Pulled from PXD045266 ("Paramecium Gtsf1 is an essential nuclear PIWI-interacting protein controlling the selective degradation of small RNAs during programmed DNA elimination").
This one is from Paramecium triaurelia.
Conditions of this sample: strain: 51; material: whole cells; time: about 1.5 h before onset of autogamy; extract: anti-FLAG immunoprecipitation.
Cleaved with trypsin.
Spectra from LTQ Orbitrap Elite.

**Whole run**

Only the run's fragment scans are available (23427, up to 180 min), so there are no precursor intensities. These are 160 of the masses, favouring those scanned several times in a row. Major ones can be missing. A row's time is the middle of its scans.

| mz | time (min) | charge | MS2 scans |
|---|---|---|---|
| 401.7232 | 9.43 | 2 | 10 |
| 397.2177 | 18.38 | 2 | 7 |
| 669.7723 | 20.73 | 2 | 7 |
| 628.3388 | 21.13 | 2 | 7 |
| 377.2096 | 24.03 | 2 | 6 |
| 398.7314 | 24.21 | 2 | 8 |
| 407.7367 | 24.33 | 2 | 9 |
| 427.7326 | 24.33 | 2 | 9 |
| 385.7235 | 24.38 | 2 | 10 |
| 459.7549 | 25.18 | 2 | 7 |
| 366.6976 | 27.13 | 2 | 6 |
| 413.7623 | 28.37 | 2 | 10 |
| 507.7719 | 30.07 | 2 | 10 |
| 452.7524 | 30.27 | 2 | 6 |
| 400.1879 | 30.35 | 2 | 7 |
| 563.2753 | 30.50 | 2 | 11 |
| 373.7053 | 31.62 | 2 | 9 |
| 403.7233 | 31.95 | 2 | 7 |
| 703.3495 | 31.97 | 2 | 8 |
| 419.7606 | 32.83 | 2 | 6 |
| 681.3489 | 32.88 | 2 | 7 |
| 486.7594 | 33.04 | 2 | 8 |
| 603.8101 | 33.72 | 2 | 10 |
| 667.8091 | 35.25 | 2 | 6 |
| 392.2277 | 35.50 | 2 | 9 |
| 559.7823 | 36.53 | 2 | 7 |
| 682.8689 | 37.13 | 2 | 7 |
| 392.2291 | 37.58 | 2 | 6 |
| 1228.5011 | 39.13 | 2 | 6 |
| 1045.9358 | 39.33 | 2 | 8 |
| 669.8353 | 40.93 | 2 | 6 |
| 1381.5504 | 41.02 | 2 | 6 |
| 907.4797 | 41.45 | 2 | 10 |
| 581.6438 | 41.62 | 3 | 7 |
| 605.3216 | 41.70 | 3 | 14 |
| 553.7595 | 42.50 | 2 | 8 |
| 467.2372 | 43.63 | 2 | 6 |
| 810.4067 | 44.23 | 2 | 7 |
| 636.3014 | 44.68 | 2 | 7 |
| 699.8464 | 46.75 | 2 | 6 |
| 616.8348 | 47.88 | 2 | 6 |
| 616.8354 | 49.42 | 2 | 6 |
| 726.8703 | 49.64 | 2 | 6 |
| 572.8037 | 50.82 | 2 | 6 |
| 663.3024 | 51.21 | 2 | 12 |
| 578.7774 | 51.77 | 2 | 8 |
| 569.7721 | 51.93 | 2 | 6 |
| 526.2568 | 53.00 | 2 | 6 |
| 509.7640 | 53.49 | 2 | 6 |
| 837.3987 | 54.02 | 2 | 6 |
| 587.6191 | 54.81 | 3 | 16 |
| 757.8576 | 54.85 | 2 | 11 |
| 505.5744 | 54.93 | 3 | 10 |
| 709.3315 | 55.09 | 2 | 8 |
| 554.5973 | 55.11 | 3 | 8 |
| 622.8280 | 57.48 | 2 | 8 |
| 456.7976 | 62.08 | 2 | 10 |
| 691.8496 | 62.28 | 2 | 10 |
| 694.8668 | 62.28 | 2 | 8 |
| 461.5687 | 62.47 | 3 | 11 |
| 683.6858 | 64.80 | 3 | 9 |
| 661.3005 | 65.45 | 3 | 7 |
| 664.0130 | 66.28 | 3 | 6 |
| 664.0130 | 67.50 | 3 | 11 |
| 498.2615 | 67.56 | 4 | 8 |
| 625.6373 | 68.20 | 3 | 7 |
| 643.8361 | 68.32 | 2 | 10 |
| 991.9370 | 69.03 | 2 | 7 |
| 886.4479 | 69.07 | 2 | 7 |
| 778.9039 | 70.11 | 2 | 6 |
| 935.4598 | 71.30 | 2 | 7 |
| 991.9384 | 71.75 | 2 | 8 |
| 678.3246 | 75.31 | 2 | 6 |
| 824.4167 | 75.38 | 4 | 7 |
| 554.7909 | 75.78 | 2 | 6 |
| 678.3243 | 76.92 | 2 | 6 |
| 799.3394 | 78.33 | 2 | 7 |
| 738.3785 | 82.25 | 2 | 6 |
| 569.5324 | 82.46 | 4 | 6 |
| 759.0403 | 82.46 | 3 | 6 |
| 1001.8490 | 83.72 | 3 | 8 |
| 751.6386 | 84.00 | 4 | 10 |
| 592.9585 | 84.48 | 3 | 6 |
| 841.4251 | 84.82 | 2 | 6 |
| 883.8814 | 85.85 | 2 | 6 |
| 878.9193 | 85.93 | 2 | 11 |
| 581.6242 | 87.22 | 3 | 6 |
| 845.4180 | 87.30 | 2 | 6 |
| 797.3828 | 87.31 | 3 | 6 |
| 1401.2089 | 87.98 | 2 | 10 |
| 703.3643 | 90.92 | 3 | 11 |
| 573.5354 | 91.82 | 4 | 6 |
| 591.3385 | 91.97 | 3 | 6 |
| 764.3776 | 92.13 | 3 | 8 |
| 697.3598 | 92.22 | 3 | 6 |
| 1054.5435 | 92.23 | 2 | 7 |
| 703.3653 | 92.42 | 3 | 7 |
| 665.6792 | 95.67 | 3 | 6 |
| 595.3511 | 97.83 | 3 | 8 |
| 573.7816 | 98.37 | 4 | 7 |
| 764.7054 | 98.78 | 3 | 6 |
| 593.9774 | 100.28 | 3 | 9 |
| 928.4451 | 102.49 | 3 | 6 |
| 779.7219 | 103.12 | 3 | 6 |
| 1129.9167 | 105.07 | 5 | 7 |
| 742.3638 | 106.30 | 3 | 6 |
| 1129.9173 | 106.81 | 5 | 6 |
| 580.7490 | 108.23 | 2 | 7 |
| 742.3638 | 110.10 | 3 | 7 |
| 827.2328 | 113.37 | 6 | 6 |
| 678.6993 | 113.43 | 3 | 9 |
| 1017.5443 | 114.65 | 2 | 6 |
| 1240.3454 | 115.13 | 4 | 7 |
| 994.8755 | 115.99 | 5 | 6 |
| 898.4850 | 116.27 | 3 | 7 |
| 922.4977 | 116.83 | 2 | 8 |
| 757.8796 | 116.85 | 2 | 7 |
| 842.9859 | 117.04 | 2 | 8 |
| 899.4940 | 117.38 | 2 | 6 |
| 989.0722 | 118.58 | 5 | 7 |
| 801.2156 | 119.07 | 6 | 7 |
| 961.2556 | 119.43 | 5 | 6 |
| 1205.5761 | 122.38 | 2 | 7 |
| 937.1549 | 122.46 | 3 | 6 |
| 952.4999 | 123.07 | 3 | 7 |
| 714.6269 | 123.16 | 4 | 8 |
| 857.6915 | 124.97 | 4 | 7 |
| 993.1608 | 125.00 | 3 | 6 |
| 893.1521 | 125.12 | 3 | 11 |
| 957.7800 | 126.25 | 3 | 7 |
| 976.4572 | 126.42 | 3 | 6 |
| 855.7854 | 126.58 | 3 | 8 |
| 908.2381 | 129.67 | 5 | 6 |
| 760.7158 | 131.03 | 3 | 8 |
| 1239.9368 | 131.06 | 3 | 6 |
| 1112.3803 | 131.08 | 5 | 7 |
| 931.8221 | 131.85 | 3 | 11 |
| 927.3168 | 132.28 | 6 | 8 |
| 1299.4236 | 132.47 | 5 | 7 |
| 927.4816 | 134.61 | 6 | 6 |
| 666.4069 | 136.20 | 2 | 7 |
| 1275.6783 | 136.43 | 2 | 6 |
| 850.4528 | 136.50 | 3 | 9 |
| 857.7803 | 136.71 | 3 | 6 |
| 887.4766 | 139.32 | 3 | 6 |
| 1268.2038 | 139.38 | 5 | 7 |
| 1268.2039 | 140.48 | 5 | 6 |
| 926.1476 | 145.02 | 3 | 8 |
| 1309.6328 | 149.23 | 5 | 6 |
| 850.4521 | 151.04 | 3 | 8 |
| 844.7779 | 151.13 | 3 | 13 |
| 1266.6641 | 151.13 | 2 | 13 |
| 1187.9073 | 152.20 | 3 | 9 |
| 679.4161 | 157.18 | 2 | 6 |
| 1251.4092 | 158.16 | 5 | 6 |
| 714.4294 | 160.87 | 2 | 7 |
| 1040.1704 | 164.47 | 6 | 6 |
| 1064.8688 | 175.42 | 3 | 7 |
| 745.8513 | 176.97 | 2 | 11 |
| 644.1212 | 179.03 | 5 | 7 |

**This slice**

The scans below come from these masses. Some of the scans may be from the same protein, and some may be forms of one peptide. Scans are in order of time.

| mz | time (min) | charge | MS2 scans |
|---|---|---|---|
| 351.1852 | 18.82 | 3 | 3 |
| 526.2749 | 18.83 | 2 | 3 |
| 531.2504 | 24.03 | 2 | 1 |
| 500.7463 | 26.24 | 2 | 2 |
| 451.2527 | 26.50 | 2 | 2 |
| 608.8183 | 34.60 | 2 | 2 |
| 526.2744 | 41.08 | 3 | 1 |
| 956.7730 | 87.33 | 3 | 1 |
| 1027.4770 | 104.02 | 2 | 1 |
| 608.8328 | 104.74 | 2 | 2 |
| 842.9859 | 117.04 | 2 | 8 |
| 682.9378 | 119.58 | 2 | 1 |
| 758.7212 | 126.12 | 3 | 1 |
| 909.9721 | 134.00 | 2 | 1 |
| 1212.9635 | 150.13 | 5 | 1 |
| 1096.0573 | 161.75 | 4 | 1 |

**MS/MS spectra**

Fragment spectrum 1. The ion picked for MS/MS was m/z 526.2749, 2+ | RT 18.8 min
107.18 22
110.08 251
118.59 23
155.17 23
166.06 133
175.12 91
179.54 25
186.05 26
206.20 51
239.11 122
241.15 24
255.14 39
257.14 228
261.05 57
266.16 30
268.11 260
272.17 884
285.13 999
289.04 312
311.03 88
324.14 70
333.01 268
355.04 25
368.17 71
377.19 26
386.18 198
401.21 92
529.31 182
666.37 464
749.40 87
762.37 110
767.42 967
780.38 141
Fragment assignments:
175.12  y1
239.11  int HT
255.14  y2-17
257.14  a2
266.16  int HK
272.17  y2
285.13  b2
368.17  b3-18
386.18  b3
401.21  y3
529.31  y4
666.37  y5
749.40  y6-18
762.37  b6-18
767.42  y6
780.38  b6
Rank 1: FHTHKEPR (confident)

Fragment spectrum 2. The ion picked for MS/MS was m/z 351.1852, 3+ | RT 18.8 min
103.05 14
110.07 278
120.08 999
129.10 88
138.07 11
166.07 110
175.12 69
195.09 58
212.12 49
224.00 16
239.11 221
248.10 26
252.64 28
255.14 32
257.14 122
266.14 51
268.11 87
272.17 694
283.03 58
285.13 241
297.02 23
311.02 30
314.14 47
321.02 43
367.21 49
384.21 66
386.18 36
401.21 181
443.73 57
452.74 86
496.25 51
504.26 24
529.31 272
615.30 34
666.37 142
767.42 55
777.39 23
The same neutral mass as scan 1, in a different charge state and at about the same time. Recurring here: that scan's b2, b3, y1, y2, y3, y4, y5 and y6.
Fragment assignments:
110.07  imm. H
120.08  imm. F
175.12  y1
239.11  int HT
255.14  y2-17
257.14  a2
272.17  y2
285.13  b2
367.21  int THK
384.21  y6^2
386.18  b3
401.21  y3
443.73  y7-18^2
452.74  y7^2
496.25  int THKE
529.31  y4
666.37  y5
767.42  y6
Rank 1: FHTHKEPR (confident)

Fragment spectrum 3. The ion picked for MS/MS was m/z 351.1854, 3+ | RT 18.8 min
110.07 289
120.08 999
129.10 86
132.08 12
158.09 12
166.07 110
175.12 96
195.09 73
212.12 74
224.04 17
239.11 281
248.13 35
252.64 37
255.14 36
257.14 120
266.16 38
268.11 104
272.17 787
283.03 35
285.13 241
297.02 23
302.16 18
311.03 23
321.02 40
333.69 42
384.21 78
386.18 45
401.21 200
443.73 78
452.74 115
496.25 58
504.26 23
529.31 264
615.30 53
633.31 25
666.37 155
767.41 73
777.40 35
Same precursor as scan 2 and at about the same time. The peaks in common include that scan's y1, y2, y3, y4, y5, y6, y6^2 and y7^2.
Fragment assignments:
110.07  imm. H
120.08  imm. F
158.09  y1-17
175.12  y1
239.11  int HT
255.14  y2-17
257.14  a2
266.16  int HK
272.17  y2
285.13  b2
302.16  y7^3
333.69  y5^2
384.21  y6^2
386.18  b3
401.21  y3
443.73  y7-18^2
452.74  y7^2
496.25  int THKE
529.31  y4
666.37  y5
767.41  y6
Rank 1: FHTHKEPR (confident)

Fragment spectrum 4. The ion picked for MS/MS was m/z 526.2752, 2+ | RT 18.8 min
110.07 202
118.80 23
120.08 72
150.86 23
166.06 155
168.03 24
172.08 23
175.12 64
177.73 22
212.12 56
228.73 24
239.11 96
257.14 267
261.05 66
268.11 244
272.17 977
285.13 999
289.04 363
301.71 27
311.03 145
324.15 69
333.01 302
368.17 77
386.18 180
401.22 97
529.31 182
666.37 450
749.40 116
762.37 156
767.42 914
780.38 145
The same precursor as scan 1 and at about the same time. The peaks in common include that scan's b3, b6, y1, y2, y3, y4, y5 and y6.
Fragment assignments:
110.07  imm. H
120.08  imm. F
175.12  y1
239.11  int HT
257.14  a2
272.17  y2
285.13  b2
368.17  b3-18
386.18  b3
401.22  y3
529.31  y4
666.37  y5
749.40  y6-18
762.37  b6-18
767.42  y6
780.38  b6
Rank 1: FHTHKEPR (confident)

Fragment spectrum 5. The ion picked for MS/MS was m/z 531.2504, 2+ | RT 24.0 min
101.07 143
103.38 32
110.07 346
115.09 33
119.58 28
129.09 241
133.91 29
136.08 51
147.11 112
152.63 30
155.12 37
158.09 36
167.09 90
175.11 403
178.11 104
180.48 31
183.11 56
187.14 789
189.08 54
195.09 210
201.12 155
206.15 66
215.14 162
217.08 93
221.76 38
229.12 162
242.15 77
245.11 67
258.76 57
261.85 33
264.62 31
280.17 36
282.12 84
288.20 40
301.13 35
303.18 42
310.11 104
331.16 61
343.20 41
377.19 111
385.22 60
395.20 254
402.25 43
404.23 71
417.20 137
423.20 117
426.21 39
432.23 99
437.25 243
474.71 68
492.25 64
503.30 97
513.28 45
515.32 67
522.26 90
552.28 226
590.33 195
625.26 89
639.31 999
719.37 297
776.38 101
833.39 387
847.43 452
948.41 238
Fragment assignments:
110.07  imm. H
136.08  imm. Y
158.09  y1-17
201.12  a2
229.12  b2
282.12  int GHS
310.11  int DGH
395.20  a4
417.20  y7^2
423.20  b4
437.25  y3
474.71  y8^2
522.26  precursor-18^2
552.28  y4
625.26  b6
639.31  y5
776.38  y6
833.39  y7
948.41  y8
Rank 1: LDGHSDYVR (likely)

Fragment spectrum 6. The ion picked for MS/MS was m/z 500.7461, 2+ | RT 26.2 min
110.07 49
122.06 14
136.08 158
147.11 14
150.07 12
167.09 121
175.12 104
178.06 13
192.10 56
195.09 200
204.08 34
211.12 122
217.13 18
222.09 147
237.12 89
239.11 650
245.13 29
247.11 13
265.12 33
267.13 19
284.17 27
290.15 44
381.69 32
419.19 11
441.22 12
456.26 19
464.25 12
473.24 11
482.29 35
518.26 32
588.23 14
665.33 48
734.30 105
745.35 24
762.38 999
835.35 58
Fragment assignments:
110.07  imm. H
175.12  y1
211.12  a2
239.11  b2
290.15  y2
381.69  y6^2
419.19  y3
441.22  y7-18^2
473.24  int PFVE
518.26  y4
665.33  y5
745.35  y6-17
762.38  y6
Rank 1: THPFVEDR (confident)

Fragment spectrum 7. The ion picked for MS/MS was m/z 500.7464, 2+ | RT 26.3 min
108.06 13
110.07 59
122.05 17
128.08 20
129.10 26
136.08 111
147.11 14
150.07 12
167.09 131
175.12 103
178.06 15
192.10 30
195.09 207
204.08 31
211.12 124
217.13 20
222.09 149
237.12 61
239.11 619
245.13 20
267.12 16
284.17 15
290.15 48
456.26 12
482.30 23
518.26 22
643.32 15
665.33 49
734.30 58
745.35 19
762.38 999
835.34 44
The same precursor as scan 6 and at about the same time. Shared peaks include that scan's b2, y1, y2, y4, y5 and y6.
Fragment assignments:
110.07  imm. H
175.12  y1
211.12  a2
217.13  int PF-28
239.11  b2
245.13  int PF
290.15  y2
518.26  y4
665.33  y5
745.35  y6-17
762.38  y6
Rank 1: THPFVEDR (confident)

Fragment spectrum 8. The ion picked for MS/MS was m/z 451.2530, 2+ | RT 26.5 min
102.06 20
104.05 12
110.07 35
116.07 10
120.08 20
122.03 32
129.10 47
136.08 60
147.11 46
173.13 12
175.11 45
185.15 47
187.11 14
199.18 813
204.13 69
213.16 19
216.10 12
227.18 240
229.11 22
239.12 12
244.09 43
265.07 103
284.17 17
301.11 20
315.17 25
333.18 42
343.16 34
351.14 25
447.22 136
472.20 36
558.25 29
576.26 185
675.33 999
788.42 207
Fragment assignments:
102.06  imm. E
129.10  y1-18
187.11  y2-17
199.18  a2
204.13  y2
213.16  int IV
216.10  int EN-28
227.18  b2
244.09  int EN
301.11  int NEG
315.17  y3-18
333.18  y3
343.16  int VEN
447.22  y4
472.20  int VENE
558.25  y5-18
576.26  y5
675.33  y6
788.42  y7
Rank 1: IIVENEGK (confident)

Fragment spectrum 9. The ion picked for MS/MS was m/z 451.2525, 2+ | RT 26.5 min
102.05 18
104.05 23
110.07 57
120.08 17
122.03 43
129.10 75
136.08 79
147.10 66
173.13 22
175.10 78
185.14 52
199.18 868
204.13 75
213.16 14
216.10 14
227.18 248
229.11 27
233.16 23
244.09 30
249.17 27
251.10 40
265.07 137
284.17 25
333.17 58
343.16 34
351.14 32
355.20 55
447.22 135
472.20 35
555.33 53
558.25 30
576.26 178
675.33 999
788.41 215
The same precursor as scan 8 and at about the same time. The peaks in common include scan 8's b2, y2, y4, y5, y6 and y7.
Fragment assignments:
199.18  a2
204.13  y2
213.16  int IV
216.10  int EN-28
227.18  b2
244.09  int EN
343.16  int VEN
447.22  y4
472.20  int VENE
558.25  y5-18
576.26  y5
675.33  y6
788.41  y7
Rank 1: IIVENEGK (confident)

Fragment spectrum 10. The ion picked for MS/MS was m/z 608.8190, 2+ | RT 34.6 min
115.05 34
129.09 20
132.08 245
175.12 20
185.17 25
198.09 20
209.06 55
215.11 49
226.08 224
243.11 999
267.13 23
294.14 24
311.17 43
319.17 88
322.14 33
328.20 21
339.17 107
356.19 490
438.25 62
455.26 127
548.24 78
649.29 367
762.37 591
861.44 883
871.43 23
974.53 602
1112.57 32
Fragment assignments:
175.12  y1
215.11  a2
226.08  b2-17
243.11  b2
319.17  y3
328.20  a3
339.17  b3-17
356.19  b3
455.26  b4
548.24  y5
649.29  y6
762.37  y7
861.44  y8
974.53  y9
Rank 1: NQIVITNDSGR (confident)

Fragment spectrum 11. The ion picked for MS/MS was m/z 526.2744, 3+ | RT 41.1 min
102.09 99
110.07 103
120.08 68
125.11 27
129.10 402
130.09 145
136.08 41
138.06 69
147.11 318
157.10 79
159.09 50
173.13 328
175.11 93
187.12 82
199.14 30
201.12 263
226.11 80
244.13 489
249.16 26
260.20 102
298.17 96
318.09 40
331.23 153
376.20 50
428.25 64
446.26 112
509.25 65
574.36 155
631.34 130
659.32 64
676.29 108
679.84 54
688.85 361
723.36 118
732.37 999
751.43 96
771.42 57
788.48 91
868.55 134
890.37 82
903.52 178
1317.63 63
Fragment assignments:
129.10  y1-18
130.09  y1-17
147.11  y1
173.13  a2
201.12  b2
244.13  int DK
260.20  y2
318.09  int SDD
331.23  y3
428.25  y4-18
446.26  y4
574.36  y5
631.34  y11^2
659.32  b12^2
679.84  y12-18^2
688.85  y12^2
723.36  y13-18^2
732.37  y13^2
788.48  y7
890.37  b8
903.52  y8
1317.63  b12
Rank 1: LSDDDKDTIKDALK (confident)

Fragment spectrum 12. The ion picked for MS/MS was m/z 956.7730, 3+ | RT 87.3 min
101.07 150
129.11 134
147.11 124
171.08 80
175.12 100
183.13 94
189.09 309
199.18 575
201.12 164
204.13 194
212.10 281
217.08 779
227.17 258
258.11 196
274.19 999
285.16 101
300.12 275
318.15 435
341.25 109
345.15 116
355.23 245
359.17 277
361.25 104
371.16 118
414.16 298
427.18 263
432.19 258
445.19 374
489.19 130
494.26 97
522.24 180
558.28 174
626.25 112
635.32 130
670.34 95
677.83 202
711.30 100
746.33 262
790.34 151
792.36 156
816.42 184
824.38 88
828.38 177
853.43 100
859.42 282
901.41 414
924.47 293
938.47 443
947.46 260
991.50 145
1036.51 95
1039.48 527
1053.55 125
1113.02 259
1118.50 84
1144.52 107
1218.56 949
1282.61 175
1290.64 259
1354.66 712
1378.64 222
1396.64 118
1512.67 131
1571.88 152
Fragment assignments:
101.07  imm. Q
175.12  y1
189.09  a2
217.08  b2
258.11  int AAD
274.19  y2
300.12  b3-18
359.17  int PNF
414.16  b4-18
522.24  int PNFY
626.25  b6-17
635.32  int PNFYL
790.34  b7
792.36  y15^2
816.42  y7
901.41  y17^2
1039.48  y19^2
1113.02  y20^2
1218.56  y22^2
1282.61  y12
1512.67  y14
Rank 1: SETNPNFYLFAADDGSNAHQGELDVR with an M+1 precursor (probable)

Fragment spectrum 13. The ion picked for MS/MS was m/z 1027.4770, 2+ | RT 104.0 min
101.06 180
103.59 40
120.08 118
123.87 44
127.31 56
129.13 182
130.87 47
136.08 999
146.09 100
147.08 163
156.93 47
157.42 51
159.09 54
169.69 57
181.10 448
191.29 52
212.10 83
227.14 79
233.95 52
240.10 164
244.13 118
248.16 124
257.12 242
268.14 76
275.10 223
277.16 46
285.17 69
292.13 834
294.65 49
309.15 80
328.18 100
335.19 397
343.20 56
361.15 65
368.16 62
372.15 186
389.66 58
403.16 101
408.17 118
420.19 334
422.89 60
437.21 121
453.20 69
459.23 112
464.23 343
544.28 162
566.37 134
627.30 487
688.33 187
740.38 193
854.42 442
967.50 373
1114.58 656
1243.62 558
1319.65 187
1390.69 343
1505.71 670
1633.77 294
Fragment assignments:
120.08  imm. F
136.08  imm. Y
248.16  y2
257.12  int QQ
275.10  b2-17
277.16  int LY
292.13  b2
335.19  y3
372.15  int QQD
403.16  b3-17
420.19  b3
464.23  y4
627.30  y5
740.38  y6
854.42  y7
967.50  y8
1114.58  y9
1243.62  y10
1390.69  y11
1505.71  y12
1633.77  y13
Rank 1: YQQQDFEFLNLYESTK with an M+1 precursor (probable)

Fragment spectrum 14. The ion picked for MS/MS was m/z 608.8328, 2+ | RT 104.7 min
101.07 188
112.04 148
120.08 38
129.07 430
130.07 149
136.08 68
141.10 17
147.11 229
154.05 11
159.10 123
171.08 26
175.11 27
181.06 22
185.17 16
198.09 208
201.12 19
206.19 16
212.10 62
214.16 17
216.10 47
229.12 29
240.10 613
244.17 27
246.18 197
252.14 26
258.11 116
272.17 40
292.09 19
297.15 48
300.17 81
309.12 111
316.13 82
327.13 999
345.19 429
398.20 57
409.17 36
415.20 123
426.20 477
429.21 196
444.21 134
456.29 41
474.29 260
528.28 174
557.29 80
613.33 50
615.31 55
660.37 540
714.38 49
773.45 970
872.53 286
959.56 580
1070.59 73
Fragment assignments:
101.07  imm. Q
147.11  y1
198.09  int QS-18
201.12  int EV-28
216.10  int QS
229.12  int EV
240.10  b2-18
246.18  y2
258.11  b2
272.17  int LW-28
300.17  int LW
316.13  int WE
327.13  b3-18
415.20  int WEV
426.20  b4-18
429.21  int LWE
444.21  b4
456.29  y4-18
474.29  y4
528.28  int VLWE
557.29  b5
660.37  y5
773.45  y6
872.53  y7
959.56  y8
1070.59  y9-17
Rank 1: [Acetyl]-SQSVLWEVVK (confident)

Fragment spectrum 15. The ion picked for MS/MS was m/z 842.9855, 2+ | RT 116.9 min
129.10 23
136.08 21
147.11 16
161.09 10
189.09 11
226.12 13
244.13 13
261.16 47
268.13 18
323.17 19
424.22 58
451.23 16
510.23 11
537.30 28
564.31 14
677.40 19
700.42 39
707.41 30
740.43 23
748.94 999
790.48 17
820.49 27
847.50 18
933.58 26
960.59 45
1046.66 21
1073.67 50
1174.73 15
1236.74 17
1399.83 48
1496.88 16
Fragment assignments: none
Rank 1: not identified

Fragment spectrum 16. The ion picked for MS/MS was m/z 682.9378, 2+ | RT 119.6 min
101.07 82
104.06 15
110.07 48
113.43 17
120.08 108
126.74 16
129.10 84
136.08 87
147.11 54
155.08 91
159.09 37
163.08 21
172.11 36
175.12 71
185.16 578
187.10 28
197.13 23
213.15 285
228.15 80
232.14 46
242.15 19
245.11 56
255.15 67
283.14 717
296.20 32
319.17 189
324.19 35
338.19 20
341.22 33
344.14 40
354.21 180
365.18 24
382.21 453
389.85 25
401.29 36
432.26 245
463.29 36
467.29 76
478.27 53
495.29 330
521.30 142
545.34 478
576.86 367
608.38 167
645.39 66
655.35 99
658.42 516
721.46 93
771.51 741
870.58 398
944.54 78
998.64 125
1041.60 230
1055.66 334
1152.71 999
Fragment assignments:
101.07  imm. Q
155.08  int PG
175.12  y1
185.16  a2
197.13  int VP
232.14  y2
283.14  int PGQ
319.17  y3
341.22  int QVL
382.21  int VPGQ
432.26  y4
478.27  b5-17
495.29  b5
545.34  y5
576.86  y11^2
608.38  int PGQVLI
658.42  y6
771.51  y7
870.58  y8
998.64  y9
1055.66  y10
1152.71  y11
Rank 1: IVPGQVLILLSGR (confident)

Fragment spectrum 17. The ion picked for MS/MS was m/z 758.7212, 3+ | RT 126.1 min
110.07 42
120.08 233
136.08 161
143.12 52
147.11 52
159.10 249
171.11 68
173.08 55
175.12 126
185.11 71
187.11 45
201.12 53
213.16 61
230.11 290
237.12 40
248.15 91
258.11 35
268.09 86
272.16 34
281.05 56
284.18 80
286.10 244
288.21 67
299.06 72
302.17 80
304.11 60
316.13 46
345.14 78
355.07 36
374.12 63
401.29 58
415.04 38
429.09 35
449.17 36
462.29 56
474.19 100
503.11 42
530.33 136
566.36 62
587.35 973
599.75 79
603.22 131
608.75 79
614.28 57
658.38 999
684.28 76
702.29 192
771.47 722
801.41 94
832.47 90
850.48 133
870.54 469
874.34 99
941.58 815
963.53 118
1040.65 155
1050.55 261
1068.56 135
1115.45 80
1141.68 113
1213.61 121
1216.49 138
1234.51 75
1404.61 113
Fragment assignments:
175.12  y1
201.12  int TV
230.11  b2
258.11  int AGE
272.16  int TVA
288.21  y2
302.17  int TTV
345.14  b3
374.12  int DEE
401.29  y3
462.29  y9-18^2
474.19  b4
530.33  y4
587.35  y5
603.22  b5
658.38  y6
684.28  b6-18
702.29  b6
771.47  y7
870.54  y8
874.34  b8
941.58  y9
1040.65  y10
1115.45  b11-18
1141.68  y11
1216.49  b12-18
1234.51  b12
1404.61  b14
Rank 1: TQDEEVGDGTTTVAVLAGELLR (confident)

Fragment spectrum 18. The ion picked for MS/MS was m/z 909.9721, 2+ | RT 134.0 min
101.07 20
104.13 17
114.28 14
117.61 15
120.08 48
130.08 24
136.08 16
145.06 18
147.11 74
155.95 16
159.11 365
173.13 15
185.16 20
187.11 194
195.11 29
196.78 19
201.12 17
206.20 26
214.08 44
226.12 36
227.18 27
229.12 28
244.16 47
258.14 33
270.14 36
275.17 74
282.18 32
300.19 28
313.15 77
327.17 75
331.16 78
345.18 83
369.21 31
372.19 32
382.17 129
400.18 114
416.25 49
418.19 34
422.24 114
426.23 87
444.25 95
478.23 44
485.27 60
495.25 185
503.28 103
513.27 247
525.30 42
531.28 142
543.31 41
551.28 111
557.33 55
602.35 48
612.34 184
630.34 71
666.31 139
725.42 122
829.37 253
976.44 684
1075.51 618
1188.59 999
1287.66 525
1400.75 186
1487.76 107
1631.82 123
Fragment assignments:
101.07  imm. Q
120.08  imm. F
136.08  imm. Y
145.06  int GS
147.11  y1
159.11  a2
173.13  int SL-28
187.11  b2
201.12  int SL
226.12  b3-18
258.14  y2-17
275.17  y2
282.18  int SLV-18
300.19  int SLV
313.15  b4-18
331.16  b4
345.18  int GSSL
400.18  b5-18
418.19  b5
422.24  y3
503.28  a6
513.27  b6-18
531.28  b6
551.28  y4
602.35  a7
612.34  b7-18
630.34  b7
666.31  y5
725.42  b8-18
829.37  y6
976.44  y7
1075.51  y8
1188.59  y9
1287.66  y10
1400.75  y11
1631.82  y14
Rank 1: SVGSSLVLVFYDEFQK with an M+1 precursor (confident)

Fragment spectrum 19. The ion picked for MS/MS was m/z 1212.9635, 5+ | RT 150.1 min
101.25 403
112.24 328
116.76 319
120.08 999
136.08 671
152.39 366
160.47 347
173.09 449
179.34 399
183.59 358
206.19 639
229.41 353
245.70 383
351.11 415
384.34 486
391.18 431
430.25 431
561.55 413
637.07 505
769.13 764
Fragment assignments: none
Rank 1: not identified

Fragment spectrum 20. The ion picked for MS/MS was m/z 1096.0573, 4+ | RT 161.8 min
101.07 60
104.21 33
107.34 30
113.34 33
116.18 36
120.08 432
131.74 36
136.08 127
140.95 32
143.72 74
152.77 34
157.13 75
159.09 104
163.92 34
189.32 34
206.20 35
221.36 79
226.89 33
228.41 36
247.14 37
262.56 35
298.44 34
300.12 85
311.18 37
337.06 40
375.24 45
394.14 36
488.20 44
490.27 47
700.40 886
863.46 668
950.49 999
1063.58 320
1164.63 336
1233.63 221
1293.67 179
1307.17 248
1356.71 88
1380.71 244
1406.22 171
Fragment assignments:
101.07  imm. Q
120.08  imm. F
136.08  imm. Y
157.13  a2
159.09  imm. W
247.14  int FV
375.24  y3
490.27  y4
700.40  y6
863.46  y7
950.49  y8
1063.58  y9
1164.63  y10
1233.63  b22^2
1293.67  y11
1307.17  b23^2
1356.71  b24^2
1380.71  y12
1406.22  b25^2
Rank 1: AIWGDDAAQRNSSILARFFFAQFVVSTSETLSYPLDTVR with an M+2 precursor (probable)

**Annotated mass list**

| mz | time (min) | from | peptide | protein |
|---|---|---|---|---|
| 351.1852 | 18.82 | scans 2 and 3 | FHTHKEPR | Uncharacterized protein (A0A8S1UAK1) |
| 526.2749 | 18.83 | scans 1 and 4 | FHTHKEPR | Uncharacterized protein (A0A8S1UAK1) |
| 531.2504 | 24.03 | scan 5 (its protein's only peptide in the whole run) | LDGHSDYVR (uncertain) | Uncharacterized protein (A0A8S1VHY0), if the peptide is right (rests on one peptide) |
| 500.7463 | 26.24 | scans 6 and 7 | THPFVEDR | Uncharacterized protein (A0A8S1UAK1) |
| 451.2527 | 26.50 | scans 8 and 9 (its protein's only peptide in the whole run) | IIVENEGK | Cullin family profile domain-containing protein (A0A8S1STQ5) (rests on one peptide) |
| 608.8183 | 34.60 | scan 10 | NQIVITNDSGR | Heat shock protein 70 (A0A8S1V648) |
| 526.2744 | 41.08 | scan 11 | LSDDDKDTIKDALK | Heat shock protein 70 (A0A8S1V648) |
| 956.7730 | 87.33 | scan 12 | SETNPNFYLFAADDGSNAHQGELDVR with an M+1 precursor | Uncharacterized protein (A0A8S1UAK1) |
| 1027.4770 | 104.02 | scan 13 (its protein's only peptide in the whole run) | YQQQDFEFLNLYESTK with an M+1 precursor | Uncharacterized protein (A0A8S1WSM6) (rests on one peptide) |
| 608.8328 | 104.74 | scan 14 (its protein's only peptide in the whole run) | [Acetyl]-SQSVLWEVVK | Ribosomal eL28/Mak16 domain-containing protein (A0A8S1UEE6) (rests on one peptide) |
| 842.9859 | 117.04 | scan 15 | not assigned | - |
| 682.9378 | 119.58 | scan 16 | IVPGQVLILLSGR | 60S ribosomal protein L6 (A0A8S1TQ80) |
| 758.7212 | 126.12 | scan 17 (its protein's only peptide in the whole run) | TQDEEVGDGTTTVAVLAGELLR | CCT-beta (A0A8S1SKU1) (rests on one peptide) |
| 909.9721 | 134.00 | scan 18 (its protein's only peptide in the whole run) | SVGSSLVLVFYDEFQK with an M+1 precursor | ADP/ATP translocase (A0A8S1SCS2) (rests on one peptide) |
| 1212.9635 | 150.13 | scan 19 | not assigned | - |
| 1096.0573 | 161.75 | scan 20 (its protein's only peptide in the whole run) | AIWGDDAAQRNSSILARFFFAQFVVSTSETLSYPLDTVR with an M+2 precursor | ADP/ATP translocase (A0A8S1SCS2) (rests on one peptide) |

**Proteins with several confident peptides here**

- Scans 1, 2, 3, 4, 6, 7 and 12: 3 peptides of Uncharacterized protein (POCTA_138.1.T0370143, A0A8S1UAK1, Paramecium octaurelia). These scans cover residues 114-139, 250-257 and 298-305 of its 315 residues.
- Scans 10 and 11: 2 peptides of Heat shock protein 70 (POCTA_138.1.T0550047, A0A8S1V648, Paramecium octaurelia). These scans cover residues 520-530 and 584-597 of its 1550 residues.
- Scans 18 and 20: 2 peptides of ADP/ATP translocase (POCTA_138.1.T0080113, A0A8S1SCS2, Paramecium octaurelia). These scans cover residues 204-242 and 287-302 of its 310 residues.